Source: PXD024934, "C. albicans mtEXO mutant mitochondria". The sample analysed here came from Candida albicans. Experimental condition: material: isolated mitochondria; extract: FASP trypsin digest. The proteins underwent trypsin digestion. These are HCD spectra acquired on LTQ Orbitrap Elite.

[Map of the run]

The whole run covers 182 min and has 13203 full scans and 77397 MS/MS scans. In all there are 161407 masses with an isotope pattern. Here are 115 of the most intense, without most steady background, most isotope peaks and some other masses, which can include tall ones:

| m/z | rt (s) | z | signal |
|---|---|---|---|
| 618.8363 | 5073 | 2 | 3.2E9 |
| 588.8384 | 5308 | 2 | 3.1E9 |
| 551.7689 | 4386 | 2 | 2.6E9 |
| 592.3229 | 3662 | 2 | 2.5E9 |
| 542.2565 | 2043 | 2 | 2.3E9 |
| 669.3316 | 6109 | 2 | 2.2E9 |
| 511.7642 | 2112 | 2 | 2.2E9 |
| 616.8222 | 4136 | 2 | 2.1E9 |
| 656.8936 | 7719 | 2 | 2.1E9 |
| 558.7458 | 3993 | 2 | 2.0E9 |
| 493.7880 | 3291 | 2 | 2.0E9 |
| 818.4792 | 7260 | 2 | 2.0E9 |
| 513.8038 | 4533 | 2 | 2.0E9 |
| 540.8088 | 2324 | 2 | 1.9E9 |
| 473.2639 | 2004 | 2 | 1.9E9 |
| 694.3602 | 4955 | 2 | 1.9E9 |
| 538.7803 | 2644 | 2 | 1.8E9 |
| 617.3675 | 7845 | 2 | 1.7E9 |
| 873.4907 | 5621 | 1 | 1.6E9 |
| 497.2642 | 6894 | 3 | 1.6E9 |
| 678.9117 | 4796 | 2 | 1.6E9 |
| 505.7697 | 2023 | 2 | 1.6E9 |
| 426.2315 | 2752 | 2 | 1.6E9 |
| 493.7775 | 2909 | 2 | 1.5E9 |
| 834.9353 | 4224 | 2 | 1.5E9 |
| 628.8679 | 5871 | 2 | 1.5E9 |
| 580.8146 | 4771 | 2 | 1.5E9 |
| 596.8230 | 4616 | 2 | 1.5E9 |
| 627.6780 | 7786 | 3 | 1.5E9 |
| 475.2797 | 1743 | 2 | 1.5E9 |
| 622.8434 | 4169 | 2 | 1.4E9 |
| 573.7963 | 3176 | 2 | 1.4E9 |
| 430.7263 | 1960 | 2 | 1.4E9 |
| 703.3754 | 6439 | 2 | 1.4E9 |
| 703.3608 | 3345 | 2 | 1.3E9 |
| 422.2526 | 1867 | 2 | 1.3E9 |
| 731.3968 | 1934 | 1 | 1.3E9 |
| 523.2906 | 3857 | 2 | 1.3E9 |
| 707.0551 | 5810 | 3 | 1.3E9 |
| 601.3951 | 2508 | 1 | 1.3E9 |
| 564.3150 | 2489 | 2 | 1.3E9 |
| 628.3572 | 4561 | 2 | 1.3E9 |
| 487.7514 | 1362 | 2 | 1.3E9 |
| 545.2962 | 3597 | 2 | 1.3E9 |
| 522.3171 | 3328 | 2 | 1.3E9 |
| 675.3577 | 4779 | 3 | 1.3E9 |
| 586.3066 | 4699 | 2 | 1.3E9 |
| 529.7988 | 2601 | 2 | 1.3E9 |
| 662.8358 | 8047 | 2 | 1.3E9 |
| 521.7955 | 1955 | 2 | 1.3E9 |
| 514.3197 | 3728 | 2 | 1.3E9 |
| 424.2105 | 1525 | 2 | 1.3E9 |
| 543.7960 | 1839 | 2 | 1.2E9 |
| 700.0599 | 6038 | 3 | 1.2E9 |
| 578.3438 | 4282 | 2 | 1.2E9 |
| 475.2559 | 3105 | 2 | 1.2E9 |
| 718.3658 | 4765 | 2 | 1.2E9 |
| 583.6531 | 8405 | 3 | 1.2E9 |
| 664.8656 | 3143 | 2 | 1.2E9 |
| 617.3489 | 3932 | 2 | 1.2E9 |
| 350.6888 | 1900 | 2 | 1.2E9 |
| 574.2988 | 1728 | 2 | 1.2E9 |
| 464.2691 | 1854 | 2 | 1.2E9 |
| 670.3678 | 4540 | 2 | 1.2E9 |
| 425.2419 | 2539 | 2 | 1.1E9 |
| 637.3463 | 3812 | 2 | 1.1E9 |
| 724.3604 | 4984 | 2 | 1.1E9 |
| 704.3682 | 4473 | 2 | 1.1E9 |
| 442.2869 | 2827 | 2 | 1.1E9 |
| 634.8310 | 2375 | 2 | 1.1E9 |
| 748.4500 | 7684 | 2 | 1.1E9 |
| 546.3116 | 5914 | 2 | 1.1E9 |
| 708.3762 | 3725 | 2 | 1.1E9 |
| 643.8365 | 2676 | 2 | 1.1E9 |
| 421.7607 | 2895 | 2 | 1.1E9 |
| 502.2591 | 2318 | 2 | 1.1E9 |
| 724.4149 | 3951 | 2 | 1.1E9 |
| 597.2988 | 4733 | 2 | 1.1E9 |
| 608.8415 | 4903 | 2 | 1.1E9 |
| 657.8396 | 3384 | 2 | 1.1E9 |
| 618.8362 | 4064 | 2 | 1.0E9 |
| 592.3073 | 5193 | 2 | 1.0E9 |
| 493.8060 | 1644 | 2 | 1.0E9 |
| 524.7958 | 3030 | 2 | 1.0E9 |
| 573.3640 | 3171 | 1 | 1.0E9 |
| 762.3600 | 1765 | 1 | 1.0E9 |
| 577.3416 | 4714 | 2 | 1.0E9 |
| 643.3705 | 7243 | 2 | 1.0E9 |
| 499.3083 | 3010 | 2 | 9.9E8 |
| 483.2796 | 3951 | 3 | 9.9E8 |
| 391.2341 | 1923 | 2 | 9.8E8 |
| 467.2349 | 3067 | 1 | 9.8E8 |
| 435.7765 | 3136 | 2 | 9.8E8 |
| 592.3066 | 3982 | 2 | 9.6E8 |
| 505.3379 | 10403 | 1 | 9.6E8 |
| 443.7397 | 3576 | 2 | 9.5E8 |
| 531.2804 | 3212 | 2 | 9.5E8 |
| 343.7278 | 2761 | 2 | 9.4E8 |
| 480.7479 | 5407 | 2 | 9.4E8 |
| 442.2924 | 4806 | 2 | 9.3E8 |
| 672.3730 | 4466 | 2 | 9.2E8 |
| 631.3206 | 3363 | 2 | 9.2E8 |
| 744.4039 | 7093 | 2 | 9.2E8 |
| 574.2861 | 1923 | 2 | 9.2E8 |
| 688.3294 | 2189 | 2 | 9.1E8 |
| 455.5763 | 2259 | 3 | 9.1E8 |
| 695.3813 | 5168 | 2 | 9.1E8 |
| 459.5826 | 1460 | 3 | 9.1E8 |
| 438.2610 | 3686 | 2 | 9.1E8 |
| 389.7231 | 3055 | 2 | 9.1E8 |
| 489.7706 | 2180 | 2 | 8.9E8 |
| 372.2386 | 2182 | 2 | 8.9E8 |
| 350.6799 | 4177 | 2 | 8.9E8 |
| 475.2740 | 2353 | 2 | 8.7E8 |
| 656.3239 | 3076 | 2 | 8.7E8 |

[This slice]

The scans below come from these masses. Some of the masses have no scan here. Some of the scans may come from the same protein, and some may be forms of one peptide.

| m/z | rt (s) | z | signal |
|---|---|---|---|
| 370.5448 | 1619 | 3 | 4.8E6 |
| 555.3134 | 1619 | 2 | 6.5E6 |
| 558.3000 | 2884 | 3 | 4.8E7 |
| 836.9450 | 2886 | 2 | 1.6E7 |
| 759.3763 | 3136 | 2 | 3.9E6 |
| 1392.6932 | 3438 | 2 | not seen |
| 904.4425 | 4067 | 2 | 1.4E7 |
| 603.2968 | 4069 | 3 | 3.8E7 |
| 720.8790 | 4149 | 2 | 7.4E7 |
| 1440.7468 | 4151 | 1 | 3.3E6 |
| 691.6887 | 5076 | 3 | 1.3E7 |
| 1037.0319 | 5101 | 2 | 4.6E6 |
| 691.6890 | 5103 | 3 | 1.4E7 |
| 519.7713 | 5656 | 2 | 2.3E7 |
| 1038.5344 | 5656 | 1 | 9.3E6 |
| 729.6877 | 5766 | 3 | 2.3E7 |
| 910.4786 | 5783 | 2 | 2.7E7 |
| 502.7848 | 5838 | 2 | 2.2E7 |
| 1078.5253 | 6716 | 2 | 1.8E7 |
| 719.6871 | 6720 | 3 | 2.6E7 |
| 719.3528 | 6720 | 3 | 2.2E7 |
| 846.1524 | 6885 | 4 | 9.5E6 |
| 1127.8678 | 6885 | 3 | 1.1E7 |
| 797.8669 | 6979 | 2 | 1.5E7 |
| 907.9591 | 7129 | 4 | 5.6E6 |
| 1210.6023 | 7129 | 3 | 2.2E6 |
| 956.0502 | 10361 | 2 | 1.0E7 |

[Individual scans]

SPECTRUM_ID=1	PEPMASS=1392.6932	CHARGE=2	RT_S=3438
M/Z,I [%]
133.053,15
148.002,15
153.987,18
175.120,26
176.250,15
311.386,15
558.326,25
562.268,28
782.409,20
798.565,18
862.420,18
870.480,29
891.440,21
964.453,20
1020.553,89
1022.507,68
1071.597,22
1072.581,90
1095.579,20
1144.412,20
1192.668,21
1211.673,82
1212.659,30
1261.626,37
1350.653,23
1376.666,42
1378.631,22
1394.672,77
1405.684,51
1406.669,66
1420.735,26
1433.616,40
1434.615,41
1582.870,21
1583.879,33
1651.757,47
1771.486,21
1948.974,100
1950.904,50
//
Plausible peptides: unassigned

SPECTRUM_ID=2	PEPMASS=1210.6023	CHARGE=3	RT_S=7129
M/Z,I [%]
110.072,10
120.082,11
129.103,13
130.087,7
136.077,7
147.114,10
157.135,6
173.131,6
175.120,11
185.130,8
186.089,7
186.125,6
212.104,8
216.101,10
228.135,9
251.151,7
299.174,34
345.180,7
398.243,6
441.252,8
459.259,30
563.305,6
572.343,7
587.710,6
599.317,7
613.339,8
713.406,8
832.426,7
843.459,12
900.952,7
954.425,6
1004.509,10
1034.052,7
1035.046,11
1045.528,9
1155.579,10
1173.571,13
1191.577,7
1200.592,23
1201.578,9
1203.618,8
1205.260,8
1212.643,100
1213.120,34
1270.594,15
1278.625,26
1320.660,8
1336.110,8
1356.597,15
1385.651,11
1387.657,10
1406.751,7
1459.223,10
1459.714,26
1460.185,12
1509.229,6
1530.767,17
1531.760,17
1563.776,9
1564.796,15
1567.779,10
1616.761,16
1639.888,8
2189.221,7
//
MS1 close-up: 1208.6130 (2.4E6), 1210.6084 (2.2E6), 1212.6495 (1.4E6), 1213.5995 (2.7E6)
Plausible peptides:
1. IANVSQVFVDPDC(+57.02)DKPIRDTESQIAEELPNTK with an M+1 precursor - 0.90
Protein: Very long-chain fatty acid transport protein (FAT1, Q59NN4)
Peaks accounted for:
120.082 → imm. F
129.103 → y1-18
130.087 → y1-17
147.114 → y1
157.135 → a2
185.130 → b2
299.174 → b3
345.180 → y3-17
398.243 → b4
441.252 → y4-18
459.259 → y4
563.305 → y10-17^2
572.343 → y5
613.339 → b6
1035.046 → y18^2
1191.577 → b21-18^2
1200.592 → b21^2
1212.643 → y11-17
1278.625 → y22^2
1385.651 → y24^2
1459.223 → y25^2
1459.714 → y13
1563.776 → y27-18^2

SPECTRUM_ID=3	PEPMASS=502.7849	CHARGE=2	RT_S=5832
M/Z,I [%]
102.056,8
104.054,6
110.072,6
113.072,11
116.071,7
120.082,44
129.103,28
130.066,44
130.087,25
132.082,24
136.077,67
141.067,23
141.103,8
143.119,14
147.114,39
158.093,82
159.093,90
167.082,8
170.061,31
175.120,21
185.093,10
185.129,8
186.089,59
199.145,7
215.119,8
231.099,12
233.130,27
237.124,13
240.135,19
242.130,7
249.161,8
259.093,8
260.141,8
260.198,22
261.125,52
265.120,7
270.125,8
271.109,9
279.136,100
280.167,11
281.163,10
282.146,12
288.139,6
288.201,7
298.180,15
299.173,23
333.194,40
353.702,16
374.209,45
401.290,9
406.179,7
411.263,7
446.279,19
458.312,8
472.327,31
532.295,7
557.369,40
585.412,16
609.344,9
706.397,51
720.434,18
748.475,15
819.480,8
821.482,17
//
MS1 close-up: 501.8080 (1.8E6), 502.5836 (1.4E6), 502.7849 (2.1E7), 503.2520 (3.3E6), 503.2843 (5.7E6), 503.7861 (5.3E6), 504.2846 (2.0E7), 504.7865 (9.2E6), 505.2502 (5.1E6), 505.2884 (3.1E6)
Plausible peptides:
1. NALPYLWK - 0.99
Protein: Very long-chain fatty acid transport protein (FAT1, Q59NN4)
Peaks accounted for:
129.103 → y1-18
130.087 → y1-17
136.077 → imm. Y
147.114 → y1
158.093 → a2
159.093 → imm. W
186.089 → b2
281.163 → b3-18
282.146 → b3-17
299.173 → b3
333.194 → y2
353.702 → y5^2
374.209 → internal LPY
446.279 → y3
609.344 → y4
706.397 → y5
819.480 → y6

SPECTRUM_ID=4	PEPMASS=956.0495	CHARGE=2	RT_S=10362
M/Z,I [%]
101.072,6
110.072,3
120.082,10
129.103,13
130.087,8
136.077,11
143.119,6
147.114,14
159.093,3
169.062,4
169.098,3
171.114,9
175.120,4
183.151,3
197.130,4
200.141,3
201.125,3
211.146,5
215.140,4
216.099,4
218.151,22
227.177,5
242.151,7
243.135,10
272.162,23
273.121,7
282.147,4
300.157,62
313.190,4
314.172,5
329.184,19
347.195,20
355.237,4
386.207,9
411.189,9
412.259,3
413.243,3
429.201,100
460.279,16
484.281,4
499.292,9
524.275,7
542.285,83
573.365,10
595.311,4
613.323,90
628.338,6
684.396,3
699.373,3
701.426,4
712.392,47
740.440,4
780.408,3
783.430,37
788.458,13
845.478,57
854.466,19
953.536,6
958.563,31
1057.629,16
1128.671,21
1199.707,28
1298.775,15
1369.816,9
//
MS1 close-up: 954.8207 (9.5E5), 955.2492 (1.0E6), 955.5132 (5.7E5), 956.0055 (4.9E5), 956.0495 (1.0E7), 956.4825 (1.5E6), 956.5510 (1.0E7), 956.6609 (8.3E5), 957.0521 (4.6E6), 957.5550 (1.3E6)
Plausible peptides:
1. (+42.01)-SGLELAVAAVLGSQLLEAK - 0.99
Protein: Very long-chain fatty acid transport protein (FAT1, Q59NN4)
Peaks accounted for:
101.072 → imm. Q
129.103 → y1-18
130.087 → y1-17
143.119 → internal GL-28
147.114 → y1
169.062 → b2-18
171.114 → internal GL
200.141 → y2-18
201.125 → y2-17
215.140 → internal LE-28
216.099 → internal SQ
218.151 → y2
227.177 → internal LL
242.151 → internal QL
243.135 → internal LE
272.162 → a3
273.121 → internal GSQ
282.147 → b3-18
300.157 → b3
313.190 → internal AVAA
314.172 → internal ELA
329.184 → y3-18
347.195 → y3
355.237 → internal QLL
386.207 → internal LGSQ
411.189 → b4-18
413.243 → internal GLEL
429.201 → b4
460.279 → y4
484.281 → internal QLLE
524.275 → b5-18
542.285 → b5
573.365 → y5
595.311 → b6-18
613.323 → b6
684.396 → y6-17
701.426 → y6
712.392 → b7
783.430 → b8
788.458 → y7
845.478 → y8
854.466 → b9
953.536 → b10
958.563 → y9
1057.629 → y10
1128.671 → y11
1199.707 → y12
1298.775 → y13
1369.816 → y14

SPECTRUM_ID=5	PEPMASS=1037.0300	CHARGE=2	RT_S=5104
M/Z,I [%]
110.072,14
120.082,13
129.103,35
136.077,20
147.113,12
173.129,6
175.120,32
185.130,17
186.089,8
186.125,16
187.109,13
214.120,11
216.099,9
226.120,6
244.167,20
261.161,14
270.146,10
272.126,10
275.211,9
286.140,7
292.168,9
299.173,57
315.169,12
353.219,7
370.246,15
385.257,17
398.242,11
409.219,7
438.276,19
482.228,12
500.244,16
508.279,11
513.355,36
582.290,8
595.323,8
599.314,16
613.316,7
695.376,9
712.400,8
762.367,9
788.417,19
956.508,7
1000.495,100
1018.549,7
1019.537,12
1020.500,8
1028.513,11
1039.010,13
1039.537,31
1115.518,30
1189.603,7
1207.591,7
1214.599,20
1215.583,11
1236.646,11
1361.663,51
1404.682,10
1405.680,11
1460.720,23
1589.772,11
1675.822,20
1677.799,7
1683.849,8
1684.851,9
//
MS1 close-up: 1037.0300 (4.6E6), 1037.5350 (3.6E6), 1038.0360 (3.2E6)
Plausible peptides:
1. IANVSQVFVDPDC(+57.02)DKPIR - 0.99
Protein: Very long-chain fatty acid transport protein (FAT1, Q59NN4)
Peaks accounted for:
120.082 → imm. F
175.120 → y1
185.130 → b2
186.089 → internal AN
186.125 → internal NV-28
187.109 → internal VS
214.120 → internal NV
216.099 → internal SQ
299.173 → b3
315.169 → internal VSQ
370.246 → a4
385.257 → y3
398.242 → b4
513.355 → y4
595.323 → b6-18
695.376 → b7-17
712.400 → b7
788.417 → y6
1000.495 → y8
1028.513 → precursor-17^2
1115.518 → y9
1214.599 → y10
1361.663 → y11
1460.720 → y12
1675.822 → y14

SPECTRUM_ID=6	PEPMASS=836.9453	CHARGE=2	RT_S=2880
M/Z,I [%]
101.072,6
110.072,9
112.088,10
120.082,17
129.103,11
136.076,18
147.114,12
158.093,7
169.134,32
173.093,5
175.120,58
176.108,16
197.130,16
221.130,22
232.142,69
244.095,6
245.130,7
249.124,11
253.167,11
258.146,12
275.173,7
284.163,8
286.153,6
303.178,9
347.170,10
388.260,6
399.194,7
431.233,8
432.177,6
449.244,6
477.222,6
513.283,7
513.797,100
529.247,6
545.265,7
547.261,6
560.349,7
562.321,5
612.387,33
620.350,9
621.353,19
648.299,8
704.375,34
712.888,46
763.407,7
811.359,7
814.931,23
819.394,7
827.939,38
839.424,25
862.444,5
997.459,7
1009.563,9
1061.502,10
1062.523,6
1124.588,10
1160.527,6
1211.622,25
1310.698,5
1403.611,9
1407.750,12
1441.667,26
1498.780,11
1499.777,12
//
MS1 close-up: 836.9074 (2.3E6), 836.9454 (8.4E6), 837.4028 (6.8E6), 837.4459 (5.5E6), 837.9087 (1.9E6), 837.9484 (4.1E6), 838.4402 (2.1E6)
Plausible peptides:
1. FTPVSDSNGRPLVQR - 0.90
Protein: Mss51p (MSS51, A0A1D8PU44)
Peaks accounted for:
101.072 → imm. Q
112.088 → imm. R-17
120.082 → imm. F
158.093 → y1-17
169.134 → internal PV-28
175.120 → y1
197.130 → internal PV
221.130 → a2
249.124 → b2
284.163 → internal PVS
286.153 → y2-17
303.178 → y2
513.797 → y9^2
612.387 → y5
704.375 → y13-17^2
712.888 → y13^2
763.407 → y14^2
827.939 → precursor-18^2
1009.563 → y9-17
1061.502 → b10
1124.588 → y10-17
1211.622 → y11-17
1310.698 → y12-17
1407.750 → y13-17
1498.780 → b14
1499.777 → b14 iso1

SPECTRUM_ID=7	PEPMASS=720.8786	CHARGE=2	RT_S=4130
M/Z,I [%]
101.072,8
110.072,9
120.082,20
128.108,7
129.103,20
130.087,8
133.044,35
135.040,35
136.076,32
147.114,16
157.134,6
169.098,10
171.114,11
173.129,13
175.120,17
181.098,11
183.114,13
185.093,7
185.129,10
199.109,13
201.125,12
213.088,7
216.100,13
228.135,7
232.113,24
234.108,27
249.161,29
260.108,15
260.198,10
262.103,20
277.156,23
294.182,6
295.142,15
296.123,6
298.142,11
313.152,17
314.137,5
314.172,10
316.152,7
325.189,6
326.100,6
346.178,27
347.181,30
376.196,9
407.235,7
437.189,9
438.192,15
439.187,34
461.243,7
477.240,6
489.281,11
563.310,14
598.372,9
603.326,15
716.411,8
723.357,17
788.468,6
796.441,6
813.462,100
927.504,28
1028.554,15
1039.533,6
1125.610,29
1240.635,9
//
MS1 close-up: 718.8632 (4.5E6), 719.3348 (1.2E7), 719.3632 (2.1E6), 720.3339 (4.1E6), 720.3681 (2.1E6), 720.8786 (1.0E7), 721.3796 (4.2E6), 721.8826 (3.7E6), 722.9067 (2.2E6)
Plausible peptides:
1. VTDPTNPLNLNSR - 0.99
Protein: Mss51p (MSS51, A0A1D8PU44)
Peaks accounted for:
173.129 → a2
175.120 → y1
183.114 → b2-18
201.125 → b2
295.142 → internal PTN-18
298.142 → b3-18
313.152 → internal PTN
314.137 → internal TDP
316.152 → b3
325.189 → internal NPL
376.196 → y3
407.235 → y7^2
489.281 → y4
563.310 → y10^2
603.326 → y5
716.411 → y6
796.441 → y7-17
813.462 → y7
927.504 → y8
1028.554 → y9
1125.610 → y10
1240.635 → y11

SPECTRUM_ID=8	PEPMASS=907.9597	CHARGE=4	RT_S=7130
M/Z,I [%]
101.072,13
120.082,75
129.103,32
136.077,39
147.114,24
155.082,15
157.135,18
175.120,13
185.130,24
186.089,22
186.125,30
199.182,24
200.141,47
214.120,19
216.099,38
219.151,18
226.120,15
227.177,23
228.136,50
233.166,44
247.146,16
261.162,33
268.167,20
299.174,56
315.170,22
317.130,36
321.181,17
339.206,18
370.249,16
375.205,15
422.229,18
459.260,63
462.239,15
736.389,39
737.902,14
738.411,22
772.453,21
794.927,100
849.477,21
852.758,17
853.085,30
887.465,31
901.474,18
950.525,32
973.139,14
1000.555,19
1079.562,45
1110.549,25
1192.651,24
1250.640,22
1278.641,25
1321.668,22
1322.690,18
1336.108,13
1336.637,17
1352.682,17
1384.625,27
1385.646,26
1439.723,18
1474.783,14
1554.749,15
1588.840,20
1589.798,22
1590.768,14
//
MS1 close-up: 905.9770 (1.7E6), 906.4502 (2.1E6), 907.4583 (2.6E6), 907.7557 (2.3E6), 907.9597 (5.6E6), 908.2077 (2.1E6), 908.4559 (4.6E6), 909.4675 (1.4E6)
Plausible peptides:
1. IANVSQVFVDPDC(+57.02)DKPIRDTESQIAEELPNTK - 0.90
Protein: Very long-chain fatty acid transport protein (FAT1, Q59NN4)
Peaks accounted for:
101.072 → imm. Q
120.082 → imm. F
129.103 → y1-18
147.114 → y1
157.135 → a2
185.130 → b2
299.174 → b3
315.170 → internal VSQ
375.205 → internal QVF
459.260 → y4
462.239 → internal SQVF
852.758 → y22^3
853.085 → y22^3 iso1
901.474 → y8
973.139 → y25^3
1278.641 → y22^2
1336.108 → y23^2
1385.646 → y24^2

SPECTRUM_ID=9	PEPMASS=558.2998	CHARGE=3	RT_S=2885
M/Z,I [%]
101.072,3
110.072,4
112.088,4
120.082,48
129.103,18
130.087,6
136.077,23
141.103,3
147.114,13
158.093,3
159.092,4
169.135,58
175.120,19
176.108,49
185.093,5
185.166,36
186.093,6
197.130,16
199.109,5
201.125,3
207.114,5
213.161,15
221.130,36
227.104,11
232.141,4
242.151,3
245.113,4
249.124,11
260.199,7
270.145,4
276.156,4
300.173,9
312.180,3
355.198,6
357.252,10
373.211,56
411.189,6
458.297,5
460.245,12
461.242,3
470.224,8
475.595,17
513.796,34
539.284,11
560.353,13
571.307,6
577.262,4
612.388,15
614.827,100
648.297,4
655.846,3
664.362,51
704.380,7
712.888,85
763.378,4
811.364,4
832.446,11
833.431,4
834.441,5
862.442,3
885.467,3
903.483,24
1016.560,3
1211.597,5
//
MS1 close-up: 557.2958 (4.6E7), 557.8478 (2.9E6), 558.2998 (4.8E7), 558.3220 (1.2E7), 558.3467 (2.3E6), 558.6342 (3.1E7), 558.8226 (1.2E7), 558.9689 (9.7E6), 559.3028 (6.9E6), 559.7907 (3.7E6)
Same neutral mass as scan 6, in a different charge state and at about the same time. Shared peaks include that scan's b2, y1, y5, y9^2 and y13^2.
Plausible peptides:
1. FTPVSDSNGRPLVQR - 0.99
Protein: Mss51p (MSS51, A0A1D8PU44)
Peaks accounted for:
101.072 → imm. Q
112.088 → imm. R-17
120.082 → imm. F
158.093 → y1-17
169.135 → internal PV-28
175.120 → y1
197.130 → internal PV
199.109 → internal TP
221.130 → a2
249.124 → b2
475.595 → y13^3
513.796 → y9^2
571.307 → y10^2
612.388 → y5
614.827 → y11^2
655.846 → y12-17^2
664.362 → y12^2
704.380 → y13-17^2
712.888 → y13^2
Probable second peptide in the scan: VLAGTTDTPLK (2+), giving y1 147.114, b2 213.161, y2 260.199, y3 357.252, y4 458.297, y8 832.446, y9 903.483

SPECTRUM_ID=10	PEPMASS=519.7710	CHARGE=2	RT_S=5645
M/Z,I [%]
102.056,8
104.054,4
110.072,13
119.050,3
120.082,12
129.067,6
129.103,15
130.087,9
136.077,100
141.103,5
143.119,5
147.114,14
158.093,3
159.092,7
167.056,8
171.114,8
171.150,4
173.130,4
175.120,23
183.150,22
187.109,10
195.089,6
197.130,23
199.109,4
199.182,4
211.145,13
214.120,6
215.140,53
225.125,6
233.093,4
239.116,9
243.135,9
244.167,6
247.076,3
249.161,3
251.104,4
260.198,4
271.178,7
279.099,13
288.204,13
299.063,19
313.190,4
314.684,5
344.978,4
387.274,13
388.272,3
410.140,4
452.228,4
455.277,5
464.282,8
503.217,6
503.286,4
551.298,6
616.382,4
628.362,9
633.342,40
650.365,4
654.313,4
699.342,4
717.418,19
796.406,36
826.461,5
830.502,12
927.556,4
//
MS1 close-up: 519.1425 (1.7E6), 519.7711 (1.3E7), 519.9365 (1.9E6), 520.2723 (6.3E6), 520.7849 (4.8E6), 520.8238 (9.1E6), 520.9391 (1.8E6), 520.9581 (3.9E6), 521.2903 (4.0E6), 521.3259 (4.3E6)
Plausible peptides:
1. ELYDMVLR - 0.99
Protein: Very long-chain fatty acid transport protein (FAT1, Q59NN4)
Peaks accounted for:
102.056 → a1
104.054 → imm. M
136.077 → imm. Y
158.093 → y1-17
175.120 → y1
215.140 → a2
225.125 → b2-18
243.135 → b2
247.076 → internal DM
251.104 → internal YD-28
271.178 → y2-17
279.099 → internal YD
288.204 → y2
387.274 → y3
410.140 → internal YDM
503.217 → b4-18
633.342 → y5
796.406 → y6

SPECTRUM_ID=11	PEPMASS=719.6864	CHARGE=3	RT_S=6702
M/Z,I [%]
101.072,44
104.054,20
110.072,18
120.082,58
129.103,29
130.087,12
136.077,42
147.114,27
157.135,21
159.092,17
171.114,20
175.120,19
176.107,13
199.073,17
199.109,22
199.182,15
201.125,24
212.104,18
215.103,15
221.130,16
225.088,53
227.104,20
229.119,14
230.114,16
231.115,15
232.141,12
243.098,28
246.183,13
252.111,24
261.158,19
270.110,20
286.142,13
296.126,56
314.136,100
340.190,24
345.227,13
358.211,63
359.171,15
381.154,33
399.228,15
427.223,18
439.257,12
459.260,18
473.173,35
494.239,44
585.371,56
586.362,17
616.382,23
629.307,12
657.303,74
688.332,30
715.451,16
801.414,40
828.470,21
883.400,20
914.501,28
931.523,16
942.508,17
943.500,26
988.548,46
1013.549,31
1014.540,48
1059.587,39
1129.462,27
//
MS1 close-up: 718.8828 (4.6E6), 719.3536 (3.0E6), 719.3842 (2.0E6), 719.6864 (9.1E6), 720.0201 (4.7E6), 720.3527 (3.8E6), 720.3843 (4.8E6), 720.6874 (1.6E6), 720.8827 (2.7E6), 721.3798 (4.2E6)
Plausible peptides:
1. NHELYPEMDIILNDTPNK with an M+1 precursor - 0.99
Protein: Mss51p (MSS51, A0A1D8PU44)
Peaks accounted for:
104.054 → imm. M
110.072 → imm. H
129.103 → y1-18
130.087 → y1-17
136.077 → imm. Y
147.114 → y1
221.130 → y4-18^2
252.111 → b2
261.158 → y2
296.126 → internal DTP-18
314.136 → internal DTP
358.211 → y3
381.154 → b3
459.260 → y4
473.173 → internal PEMD
494.239 → b4
629.307 → a5
657.303 → b5
688.332 → y6
801.414 → y7
883.400 → b7
914.501 → y8
1129.462 → b9

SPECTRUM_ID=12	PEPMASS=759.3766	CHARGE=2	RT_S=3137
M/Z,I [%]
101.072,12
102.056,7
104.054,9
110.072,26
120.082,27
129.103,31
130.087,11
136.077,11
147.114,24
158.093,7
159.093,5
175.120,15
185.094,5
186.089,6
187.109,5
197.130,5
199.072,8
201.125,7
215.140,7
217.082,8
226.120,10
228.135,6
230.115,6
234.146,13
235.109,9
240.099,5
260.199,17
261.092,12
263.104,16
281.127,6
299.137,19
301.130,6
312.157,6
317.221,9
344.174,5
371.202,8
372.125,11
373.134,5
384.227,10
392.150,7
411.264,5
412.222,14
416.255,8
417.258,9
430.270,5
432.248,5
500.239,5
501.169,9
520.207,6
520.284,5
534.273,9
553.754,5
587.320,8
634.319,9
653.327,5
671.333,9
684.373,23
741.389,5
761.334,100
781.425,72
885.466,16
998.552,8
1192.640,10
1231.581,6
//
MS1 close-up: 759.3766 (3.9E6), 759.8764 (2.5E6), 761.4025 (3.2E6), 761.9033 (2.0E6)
Plausible peptides:
1. FDEQITLHYHSK - 0.99
Protein: Mss51p (MSS51, A0A1D8PU44)
Peaks accounted for:
101.072 → imm. Q
102.056 → imm. E
110.072 → imm. H
120.082 → imm. F
129.103 → y1-18
130.087 → y1-17
136.077 → imm. Y
147.114 → y1
234.146 → y2
235.109 → a2
263.104 → b2
371.202 → y3
392.150 → b3
520.207 → b4
534.273 → y4
653.327 → y5-18
671.333 → y5
885.466 → y7
998.552 → y8

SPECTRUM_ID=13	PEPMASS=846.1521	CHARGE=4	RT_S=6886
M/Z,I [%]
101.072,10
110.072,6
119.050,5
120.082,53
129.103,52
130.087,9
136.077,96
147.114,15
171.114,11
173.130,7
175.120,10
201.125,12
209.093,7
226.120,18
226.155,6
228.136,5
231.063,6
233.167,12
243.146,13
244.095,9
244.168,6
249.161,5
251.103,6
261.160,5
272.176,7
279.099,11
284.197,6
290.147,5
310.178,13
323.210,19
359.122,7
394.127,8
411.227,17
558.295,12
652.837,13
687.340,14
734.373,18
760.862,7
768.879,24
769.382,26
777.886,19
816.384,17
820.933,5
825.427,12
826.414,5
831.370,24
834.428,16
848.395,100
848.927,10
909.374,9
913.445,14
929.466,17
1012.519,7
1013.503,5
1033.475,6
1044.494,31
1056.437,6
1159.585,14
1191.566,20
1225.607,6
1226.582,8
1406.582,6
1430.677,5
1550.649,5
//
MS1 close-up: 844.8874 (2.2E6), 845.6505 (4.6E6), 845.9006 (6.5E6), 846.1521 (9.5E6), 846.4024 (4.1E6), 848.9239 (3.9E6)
Plausible peptides:
1. KNPPKPQVDENGYSIYDDQFDLEEFTYK with an M+2 precursor - 0.95
Protein: Very long-chain fatty acid transport protein (FAT1, Q59NN4)
Peaks accounted for:
101.072 → imm. Q
120.082 → imm. F
129.103 → y1-18
130.087 → y1-17
136.077 → imm. Y
147.114 → y1
173.130 → internal SI-28
201.125 → internal SI
226.120 → b2-17
226.155 → internal PK
228.136 → internal QV
231.063 → internal DD
243.146 → b2
244.095 → internal EN
251.103 → internal YS
279.099 → internal YD
310.178 → y2
323.210 → internal PPK
359.122 → internal DEN
394.127 → internal YDD
411.227 → y3
558.295 → y4
652.837 → b12^2
687.340 → y5
734.373 → b13^2
768.879 → b14-18^2
769.382 → b14-18^2 iso1
777.886 → b14^2
816.384 → y6
825.427 → b15-18^2
834.428 → b15^2
929.466 → y7
1044.494 → y8
1191.566 → y9

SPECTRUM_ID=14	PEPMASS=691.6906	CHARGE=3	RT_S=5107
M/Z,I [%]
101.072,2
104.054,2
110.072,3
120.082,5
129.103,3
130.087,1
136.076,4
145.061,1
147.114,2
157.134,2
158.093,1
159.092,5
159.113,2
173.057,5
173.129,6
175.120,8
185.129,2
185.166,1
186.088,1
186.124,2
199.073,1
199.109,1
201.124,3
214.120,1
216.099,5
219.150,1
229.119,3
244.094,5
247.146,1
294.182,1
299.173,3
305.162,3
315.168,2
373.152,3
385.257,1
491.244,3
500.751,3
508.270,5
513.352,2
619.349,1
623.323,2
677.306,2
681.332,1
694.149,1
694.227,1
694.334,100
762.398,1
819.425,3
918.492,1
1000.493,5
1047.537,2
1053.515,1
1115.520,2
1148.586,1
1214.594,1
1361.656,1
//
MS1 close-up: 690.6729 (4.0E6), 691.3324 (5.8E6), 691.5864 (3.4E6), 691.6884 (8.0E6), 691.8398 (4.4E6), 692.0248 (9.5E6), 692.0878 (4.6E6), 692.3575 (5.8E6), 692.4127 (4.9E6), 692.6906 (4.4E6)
The same neutral mass as scan 5, at another charge and at about the same time. The peaks in common include that scan's b3, y1, y3, y4, y8, y9, y10 and y11.
Plausible peptides:
1. IANVSQVFVDPDC(+57.02)DKPIR - 0.99
Protein: Very long-chain fatty acid transport protein (FAT1, Q59NN4)
Peaks accounted for:
101.072 → imm. Q
120.082 → imm. F
157.134 → a2
158.093 → y1-17
175.120 → y1
185.129 → b2
299.173 → b3
385.257 → y3
500.751 → y8^2
513.352 → y4
681.332 → y11^2
1000.493 → y8
1115.520 → y9
1214.594 → y10
1361.656 → y11

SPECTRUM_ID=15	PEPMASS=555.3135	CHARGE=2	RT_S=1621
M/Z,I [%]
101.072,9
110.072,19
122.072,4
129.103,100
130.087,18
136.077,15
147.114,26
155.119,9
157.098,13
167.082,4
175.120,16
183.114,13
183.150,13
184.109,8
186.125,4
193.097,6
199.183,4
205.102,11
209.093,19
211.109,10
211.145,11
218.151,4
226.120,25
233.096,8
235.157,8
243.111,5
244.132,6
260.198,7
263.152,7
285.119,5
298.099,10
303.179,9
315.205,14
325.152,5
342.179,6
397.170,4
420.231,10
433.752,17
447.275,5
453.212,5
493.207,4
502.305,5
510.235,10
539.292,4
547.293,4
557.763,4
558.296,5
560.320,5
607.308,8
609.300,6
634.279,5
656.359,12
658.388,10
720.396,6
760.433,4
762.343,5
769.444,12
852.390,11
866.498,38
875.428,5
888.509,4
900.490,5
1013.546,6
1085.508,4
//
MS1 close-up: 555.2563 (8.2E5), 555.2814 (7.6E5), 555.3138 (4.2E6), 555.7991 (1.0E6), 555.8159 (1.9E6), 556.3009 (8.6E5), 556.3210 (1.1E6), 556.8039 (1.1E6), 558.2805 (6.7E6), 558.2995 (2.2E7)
Plausible peptides:
1. DKPLVHC(+57.02)LK - 0.99
Protein: Very long-chain fatty acid transport protein (FAT1, Q59NN4)
Peaks accounted for:
110.072 → imm. H
129.103 → y1-18
130.087 → y1-17
147.114 → y1
226.120 → b2-18
244.132 → b2
260.198 → y2
397.170 → internal VHC(+57.02)
420.231 → y3
433.752 → y7^2
447.275 → internal PLVH
607.308 → internal PLVHC(+57.02)
656.359 → y5
720.396 → internal PLVHC(+57.02)L
769.444 → y6
866.498 → y7

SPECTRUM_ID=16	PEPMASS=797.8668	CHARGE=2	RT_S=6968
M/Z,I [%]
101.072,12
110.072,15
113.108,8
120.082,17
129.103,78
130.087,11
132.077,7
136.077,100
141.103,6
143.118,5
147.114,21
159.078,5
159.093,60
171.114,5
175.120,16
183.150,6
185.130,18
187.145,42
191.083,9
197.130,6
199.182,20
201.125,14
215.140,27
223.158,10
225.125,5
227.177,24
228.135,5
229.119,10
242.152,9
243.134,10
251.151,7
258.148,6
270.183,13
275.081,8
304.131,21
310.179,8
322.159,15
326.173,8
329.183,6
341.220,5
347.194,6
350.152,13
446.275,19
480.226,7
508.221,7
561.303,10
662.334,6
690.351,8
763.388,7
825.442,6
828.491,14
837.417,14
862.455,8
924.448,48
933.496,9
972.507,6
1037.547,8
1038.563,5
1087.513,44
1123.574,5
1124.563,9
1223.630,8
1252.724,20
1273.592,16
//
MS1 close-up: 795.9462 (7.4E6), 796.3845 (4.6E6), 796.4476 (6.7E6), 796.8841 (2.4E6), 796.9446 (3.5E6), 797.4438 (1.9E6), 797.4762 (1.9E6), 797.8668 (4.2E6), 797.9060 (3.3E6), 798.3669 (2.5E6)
Plausible peptides:
1. ASYWYSFEDSALR - 0.99
Protein: Very long-chain fatty acid transport protein (FAT1, Q59NN4)
Peaks accounted for:
120.082 → imm. F
136.077 → imm. Y
159.078 → b2
159.093 → imm. W
175.120 → y1
304.131 → b3-18
446.275 → y4
480.226 → a4
508.221 → b4
561.303 → y5
690.351 → y6
837.417 → y7
924.448 → y8
1087.513 → y9
1273.592 → y10

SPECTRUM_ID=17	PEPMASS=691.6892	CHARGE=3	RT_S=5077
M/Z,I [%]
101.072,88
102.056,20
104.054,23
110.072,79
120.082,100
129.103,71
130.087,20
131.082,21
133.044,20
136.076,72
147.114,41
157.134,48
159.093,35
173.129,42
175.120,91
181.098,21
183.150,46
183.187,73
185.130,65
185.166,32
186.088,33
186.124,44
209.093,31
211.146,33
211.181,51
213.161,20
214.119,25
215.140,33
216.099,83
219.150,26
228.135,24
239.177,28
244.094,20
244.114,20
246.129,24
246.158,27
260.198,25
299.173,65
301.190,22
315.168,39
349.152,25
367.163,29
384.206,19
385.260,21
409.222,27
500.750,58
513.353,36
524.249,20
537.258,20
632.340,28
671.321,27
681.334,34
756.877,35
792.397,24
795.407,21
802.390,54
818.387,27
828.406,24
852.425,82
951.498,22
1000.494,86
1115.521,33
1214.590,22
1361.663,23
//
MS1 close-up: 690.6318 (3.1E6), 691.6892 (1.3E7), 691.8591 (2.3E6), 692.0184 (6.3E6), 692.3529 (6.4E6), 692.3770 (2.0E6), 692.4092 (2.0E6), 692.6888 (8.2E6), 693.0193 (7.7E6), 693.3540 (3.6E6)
Same neutral mass as scan 5, in a different charge state and at about the same time. Shared peaks include scan 5's b3, y1, y3, y4, y8, y9, y10 and y11.
Plausible peptides:
1. IANVSQVFVDPDC(+57.02)DKPIR - 0.99
Protein: Very long-chain fatty acid transport protein (FAT1, Q59NN4)
Peaks accounted for:
101.072 → imm. Q
120.082 → imm. F
133.044 → imm. C(cam)
157.134 → a2
175.120 → y1
185.130 → b2
299.173 → b3
315.168 → internal VSQ
385.260 → y3
500.750 → y8^2
513.353 → y4
681.334 → y11^2
1000.494 → y8
1115.521 → y9
1214.590 → y10
1361.663 → y11

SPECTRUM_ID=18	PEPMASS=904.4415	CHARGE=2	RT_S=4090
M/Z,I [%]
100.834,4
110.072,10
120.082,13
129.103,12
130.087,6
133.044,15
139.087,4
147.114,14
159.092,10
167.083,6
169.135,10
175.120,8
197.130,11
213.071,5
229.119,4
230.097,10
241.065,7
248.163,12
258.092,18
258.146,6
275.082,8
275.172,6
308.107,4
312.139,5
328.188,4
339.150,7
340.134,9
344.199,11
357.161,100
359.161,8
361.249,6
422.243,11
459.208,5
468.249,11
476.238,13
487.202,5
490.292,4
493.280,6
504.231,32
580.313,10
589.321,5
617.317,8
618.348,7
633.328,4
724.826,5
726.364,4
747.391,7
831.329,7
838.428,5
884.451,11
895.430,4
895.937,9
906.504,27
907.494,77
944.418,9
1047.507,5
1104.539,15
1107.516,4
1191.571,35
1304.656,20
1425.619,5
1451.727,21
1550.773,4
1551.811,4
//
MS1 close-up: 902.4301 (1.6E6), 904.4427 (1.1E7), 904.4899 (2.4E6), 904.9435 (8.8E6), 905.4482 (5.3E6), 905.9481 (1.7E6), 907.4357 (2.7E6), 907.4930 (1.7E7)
Plausible peptides:
1. C(+57.02)PVFISGYHEQELTK - 0.99
Protein: Mss51p (MSS51, A0A1D8PU44)
Peaks accounted for:
110.072 → imm. H
120.082 → imm. F
129.103 → y1-18
130.087 → y1-17
133.044 → a1
147.114 → y1
169.135 → internal PV-28
197.130 → internal PV
230.097 → a2
248.163 → y2
258.092 → b2
258.146 → internal ISG
339.150 → b3-18
344.199 → internal PVF
357.161 → b3
361.249 → y3
476.238 → a4
490.292 → y4
504.231 → b4
589.321 → a5
617.317 → b5
618.348 → y5
726.364 → y12^2
747.391 → y6
884.451 → y7
895.430 → precursor-18^2
895.937 → precursor-17^2
1047.507 → y8
1104.539 → y9
1191.571 → y10
1304.656 → y11
1451.727 → y12

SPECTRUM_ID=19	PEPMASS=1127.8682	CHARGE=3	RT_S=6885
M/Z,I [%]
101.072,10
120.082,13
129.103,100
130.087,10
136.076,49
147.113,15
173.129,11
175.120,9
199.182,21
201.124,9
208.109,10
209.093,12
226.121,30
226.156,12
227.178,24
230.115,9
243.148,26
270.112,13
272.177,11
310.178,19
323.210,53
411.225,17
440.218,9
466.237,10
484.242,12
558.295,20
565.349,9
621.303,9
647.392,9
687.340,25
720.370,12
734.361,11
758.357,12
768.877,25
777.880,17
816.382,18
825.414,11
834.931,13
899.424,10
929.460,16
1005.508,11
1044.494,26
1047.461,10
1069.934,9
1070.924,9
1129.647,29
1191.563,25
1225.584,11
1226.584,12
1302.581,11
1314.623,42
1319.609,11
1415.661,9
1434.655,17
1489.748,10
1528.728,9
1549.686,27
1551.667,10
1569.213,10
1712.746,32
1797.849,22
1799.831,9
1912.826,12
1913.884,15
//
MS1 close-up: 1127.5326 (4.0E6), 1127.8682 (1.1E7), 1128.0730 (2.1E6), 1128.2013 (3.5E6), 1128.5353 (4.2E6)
Plausible peptides:
1. KNPPKPQVDENGYSIYDDQFDLEEFTYK with an M+2 precursor - 0.98
Protein: Very long-chain fatty acid transport protein (FAT1, Q59NN4)
Peaks accounted for:
101.072 → imm. Q
120.082 → imm. F
129.103 → y1-18
130.087 → y1-17
136.076 → imm. Y
147.113 → y1
173.129 → internal SI-28
201.124 → internal SI
226.121 → b2-17
226.156 → internal PK
243.148 → b2
310.178 → y2
323.210 → internal PPK
411.225 → y3
440.218 → internal PQVD
558.295 → y4
565.349 → b5
647.392 → internal PPKPQV
687.340 → y5
734.361 → b13^2
768.877 → b14-18^2
777.880 → b14^2
816.382 → y6
825.414 → b15-18^2
929.460 → y7
1044.494 → y8
1191.563 → y9
1302.581 → y10-17
1319.609 → y10
1434.655 → y11
1549.686 → y12
1569.213 → y26^2
1712.746 → y13
1912.826 → y15

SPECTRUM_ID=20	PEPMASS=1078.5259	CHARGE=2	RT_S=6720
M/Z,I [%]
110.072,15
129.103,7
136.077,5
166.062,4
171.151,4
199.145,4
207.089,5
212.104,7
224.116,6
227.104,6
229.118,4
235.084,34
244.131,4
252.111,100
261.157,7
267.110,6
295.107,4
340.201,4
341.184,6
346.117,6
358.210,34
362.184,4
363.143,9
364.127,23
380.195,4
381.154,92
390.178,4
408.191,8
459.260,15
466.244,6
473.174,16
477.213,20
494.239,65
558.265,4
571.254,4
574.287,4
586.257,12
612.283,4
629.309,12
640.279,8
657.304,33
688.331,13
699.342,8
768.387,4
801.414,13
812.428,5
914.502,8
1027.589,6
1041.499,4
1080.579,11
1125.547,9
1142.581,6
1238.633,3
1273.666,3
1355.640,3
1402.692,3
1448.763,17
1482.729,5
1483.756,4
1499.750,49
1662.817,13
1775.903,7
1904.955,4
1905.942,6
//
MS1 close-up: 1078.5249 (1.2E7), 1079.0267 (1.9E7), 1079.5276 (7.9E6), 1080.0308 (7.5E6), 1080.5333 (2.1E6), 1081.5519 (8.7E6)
Plausible peptides:
1. NHELYPEMDIILNDTPNK - 0.99
Protein: Mss51p (MSS51, A0A1D8PU44)
Peaks accounted for:
110.072 → imm. H
129.103 → y1-18
136.077 → imm. Y
212.104 → internal PN
224.116 → a2
227.104 → internal PE
229.118 → internal DI
235.084 → b2-17
244.131 → y2-17
252.111 → b2
261.157 → y2
267.110 → internal HE
340.201 → y3-18
341.184 → y3-17
358.210 → y3
362.184 → internal HEL-18
363.143 → b3-18
364.127 → b3-17
380.195 → internal HEL
381.154 → b3
459.260 → y4
466.244 → a4
473.174 → internal PEMD
477.213 → b4-17
494.239 → b4
574.287 → y5
586.257 → internal PEMDI
629.309 → a5
640.279 → b5-17
657.304 → b5
688.331 → y6
699.342 → internal PEMDII
801.414 → y7
914.502 → y8
1027.589 → y9
1355.640 → b11
1402.692 → y12
1482.729 → y13-17
1499.750 → y13
1662.817 → y14
1775.903 → y15
1904.955 → y16

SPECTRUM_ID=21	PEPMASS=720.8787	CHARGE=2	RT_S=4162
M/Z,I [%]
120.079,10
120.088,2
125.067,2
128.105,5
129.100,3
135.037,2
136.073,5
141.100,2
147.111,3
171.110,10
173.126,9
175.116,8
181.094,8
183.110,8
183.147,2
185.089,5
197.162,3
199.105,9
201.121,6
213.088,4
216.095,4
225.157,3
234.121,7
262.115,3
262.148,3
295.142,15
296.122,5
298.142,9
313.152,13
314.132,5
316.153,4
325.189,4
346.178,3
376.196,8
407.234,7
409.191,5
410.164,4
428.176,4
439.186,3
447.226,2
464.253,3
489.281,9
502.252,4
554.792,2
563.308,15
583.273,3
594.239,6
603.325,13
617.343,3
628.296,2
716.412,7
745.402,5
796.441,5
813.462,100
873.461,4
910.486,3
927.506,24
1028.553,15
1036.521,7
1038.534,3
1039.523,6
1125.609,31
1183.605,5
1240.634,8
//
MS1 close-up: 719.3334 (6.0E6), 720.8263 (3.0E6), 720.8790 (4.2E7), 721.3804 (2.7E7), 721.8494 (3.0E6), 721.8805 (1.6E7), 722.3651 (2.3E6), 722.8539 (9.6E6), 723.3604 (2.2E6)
Same precursor as scan 7. Recurring here: that scan's y6, y7, y7^2, y8, y9, y10, y10^2 and y11.
Plausible peptides:
1. VTDPTNPLNLNSR - 0.99
Protein: Mss51p (MSS51, A0A1D8PU44)
Peaks accounted for:
213.088 → internal DP
295.142 → internal PTN-18
298.142 → b3-18
313.152 → internal PTN
316.153 → b3
325.189 → internal NPL
376.196 → y3
407.234 → y7^2
428.176 → internal DPTN
464.253 → y8^2
489.281 → y4
554.792 → y10-17^2
563.308 → y10^2
603.325 → y5
628.296 → b6
716.412 → y6
796.441 → y7-17
813.462 → y7
910.486 → y8-17
927.506 → y8
1028.553 → y9
1125.609 → y10
1240.634 → y11

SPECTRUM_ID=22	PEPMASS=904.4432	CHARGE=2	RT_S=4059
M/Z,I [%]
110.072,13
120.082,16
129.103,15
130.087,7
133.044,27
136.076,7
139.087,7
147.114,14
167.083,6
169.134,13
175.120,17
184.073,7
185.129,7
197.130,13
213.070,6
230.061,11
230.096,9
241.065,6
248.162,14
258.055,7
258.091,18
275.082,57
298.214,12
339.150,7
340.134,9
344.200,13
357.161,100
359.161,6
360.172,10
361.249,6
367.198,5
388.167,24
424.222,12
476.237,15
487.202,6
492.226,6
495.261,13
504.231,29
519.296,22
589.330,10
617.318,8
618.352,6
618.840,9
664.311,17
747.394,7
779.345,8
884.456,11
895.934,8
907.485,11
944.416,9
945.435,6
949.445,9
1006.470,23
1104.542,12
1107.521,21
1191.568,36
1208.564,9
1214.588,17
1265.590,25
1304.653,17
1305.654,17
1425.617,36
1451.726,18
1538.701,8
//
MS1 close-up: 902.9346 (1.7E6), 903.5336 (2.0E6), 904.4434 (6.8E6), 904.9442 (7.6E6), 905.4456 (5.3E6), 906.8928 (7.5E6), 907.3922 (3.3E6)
The same precursor as scan 18. The peaks in common include that scan's y3, y5, y6, y7, y9, y10, y11 and y12.
Plausible peptides:
1. C(+57.02)PVFISGYHEQELTK - 0.99
Protein: Mss51p (MSS51, A0A1D8PU44)
Peaks accounted for:
110.072 → imm. H
120.082 → imm. F
129.103 → y1-18
130.087 → y1-17
133.044 → a1
136.076 → imm. Y
147.114 → y1
169.134 → internal PV-28
197.130 → internal PV
230.096 → a2
248.162 → y2
258.091 → b2
339.150 → b3-18
344.200 → internal PVF
357.161 → b3
361.249 → y3
476.237 → a4
504.231 → b4
617.318 → b5
618.352 → y5
747.394 → y6
884.456 → y7
895.934 → precursor-17^2
1104.542 → y9
1191.568 → y10
1304.653 → y11
1305.654 → y11 iso1
1451.726 → y12

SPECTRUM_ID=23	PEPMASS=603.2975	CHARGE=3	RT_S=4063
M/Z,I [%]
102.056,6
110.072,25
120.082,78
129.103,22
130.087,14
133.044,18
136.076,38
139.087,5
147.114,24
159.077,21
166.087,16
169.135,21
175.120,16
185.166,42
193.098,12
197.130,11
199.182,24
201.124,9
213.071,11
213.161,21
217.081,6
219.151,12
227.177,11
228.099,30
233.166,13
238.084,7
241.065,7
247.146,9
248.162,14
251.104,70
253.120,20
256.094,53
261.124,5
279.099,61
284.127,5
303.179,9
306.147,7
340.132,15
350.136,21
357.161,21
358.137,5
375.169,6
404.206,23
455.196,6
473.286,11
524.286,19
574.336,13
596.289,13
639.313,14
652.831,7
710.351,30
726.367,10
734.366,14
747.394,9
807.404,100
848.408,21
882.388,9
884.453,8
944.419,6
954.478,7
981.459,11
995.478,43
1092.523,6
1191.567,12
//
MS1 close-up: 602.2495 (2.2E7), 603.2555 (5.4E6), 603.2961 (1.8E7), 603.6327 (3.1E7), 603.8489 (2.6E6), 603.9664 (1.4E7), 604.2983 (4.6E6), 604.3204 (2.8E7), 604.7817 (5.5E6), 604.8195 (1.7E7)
The same neutral mass as scan 22, at another charge and at about the same time. The peaks in common include scan 22's b3, y1, y2, y6, y7 and y10.
Plausible peptides:
1. C(+57.02)PVFISGYHEQELTK - 0.99
Protein: Mss51p (MSS51, A0A1D8PU44)
Peaks accounted for:
102.056 → imm. E
110.072 → imm. H
120.082 → imm. F
129.103 → y1-18
130.087 → y1-17
133.044 → a1
136.076 → imm. Y
147.114 → y1
248.162 → y2
357.161 → b3
596.289 → y10^2
652.831 → y11^2
726.367 → y12^2
747.394 → y6
884.453 → y7
1191.567 → y10

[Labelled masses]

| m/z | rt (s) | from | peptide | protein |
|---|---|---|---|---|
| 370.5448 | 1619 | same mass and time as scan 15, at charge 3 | DKPLVHC(+57.02)LK | FAT1 |
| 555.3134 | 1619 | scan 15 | DKPLVHC(+57.02)LK | FAT1 |
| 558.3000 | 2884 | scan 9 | FTPVSDSNGRPLVQR | MSS51 |
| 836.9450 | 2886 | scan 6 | FTPVSDSNGRPLVQR | MSS51 |
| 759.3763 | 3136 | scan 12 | FDEQITLHYHSK | MSS51 |
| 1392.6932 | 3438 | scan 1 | no label | - |
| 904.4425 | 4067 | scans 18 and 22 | C(+57.02)PVFISGYHEQELTK | MSS51 |
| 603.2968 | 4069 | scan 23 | C(+57.02)PVFISGYHEQELTK | MSS51 |
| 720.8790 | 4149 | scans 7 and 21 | VTDPTNPLNLNSR | MSS51 |
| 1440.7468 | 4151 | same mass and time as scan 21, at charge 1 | VTDPTNPLNLNSR | MSS51 |
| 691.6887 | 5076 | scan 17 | IANVSQVFVDPDC(+57.02)DKPIR | FAT1 |
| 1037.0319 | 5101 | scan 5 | IANVSQVFVDPDC(+57.02)DKPIR | FAT1 |
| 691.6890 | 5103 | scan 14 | IANVSQVFVDPDC(+57.02)DKPIR | FAT1 |
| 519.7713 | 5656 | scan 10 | ELYDMVLR | FAT1 |
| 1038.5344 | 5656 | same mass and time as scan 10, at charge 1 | ELYDMVLR | FAT1 |
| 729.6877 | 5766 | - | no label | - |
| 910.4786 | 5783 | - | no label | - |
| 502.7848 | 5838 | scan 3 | NALPYLWK | FAT1 |
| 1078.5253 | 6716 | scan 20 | NHELYPEMDIILNDTPNK | MSS51 |
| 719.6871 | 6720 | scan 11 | NHELYPEMDIILNDTPNK with an M+1 precursor | MSS51 |
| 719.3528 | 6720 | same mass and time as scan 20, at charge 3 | NHELYPEMDIILNDTPNK | MSS51 |
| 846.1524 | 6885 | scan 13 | KNPPKPQVDENGYSIYDDQFDLEEFTYK with an M+2 precursor | FAT1 |
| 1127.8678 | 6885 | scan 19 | KNPPKPQVDENGYSIYDDQFDLEEFTYK with an M+2 precursor | FAT1 |
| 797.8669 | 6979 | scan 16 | ASYWYSFEDSALR | FAT1 |
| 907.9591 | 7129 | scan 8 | IANVSQVFVDPDC(+57.02)DKPIRDTESQIAEELPNTK | FAT1 |
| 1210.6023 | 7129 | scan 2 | IANVSQVFVDPDC(+57.02)DKPIRDTESQIAEELPNTK with an M+1 precursor | FAT1 |
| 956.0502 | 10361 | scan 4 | (+42.01)-SGLELAVAAVLGSQLLEAK | FAT1 |

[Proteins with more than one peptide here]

- Scans 2, 3, 4, 5, 8, 10, 13, 14, 15, 16, 17 and 19: 8 peptides of Very long-chain fatty acid transport protein (FAT1, Q59NN4). These scans cover residues 2-20, 36-43, 49-61, 75-110 and 160-200 of its 650 residues.
- Scans 6, 7, 9, 11, 12, 18, 20, 21, 22 and 23: 5 peptides of Mss51p (MSS51, A0A1D8PU44). These scans cover residues 287-313, 361-375, 382-399 and 409-421 of its 435 residues.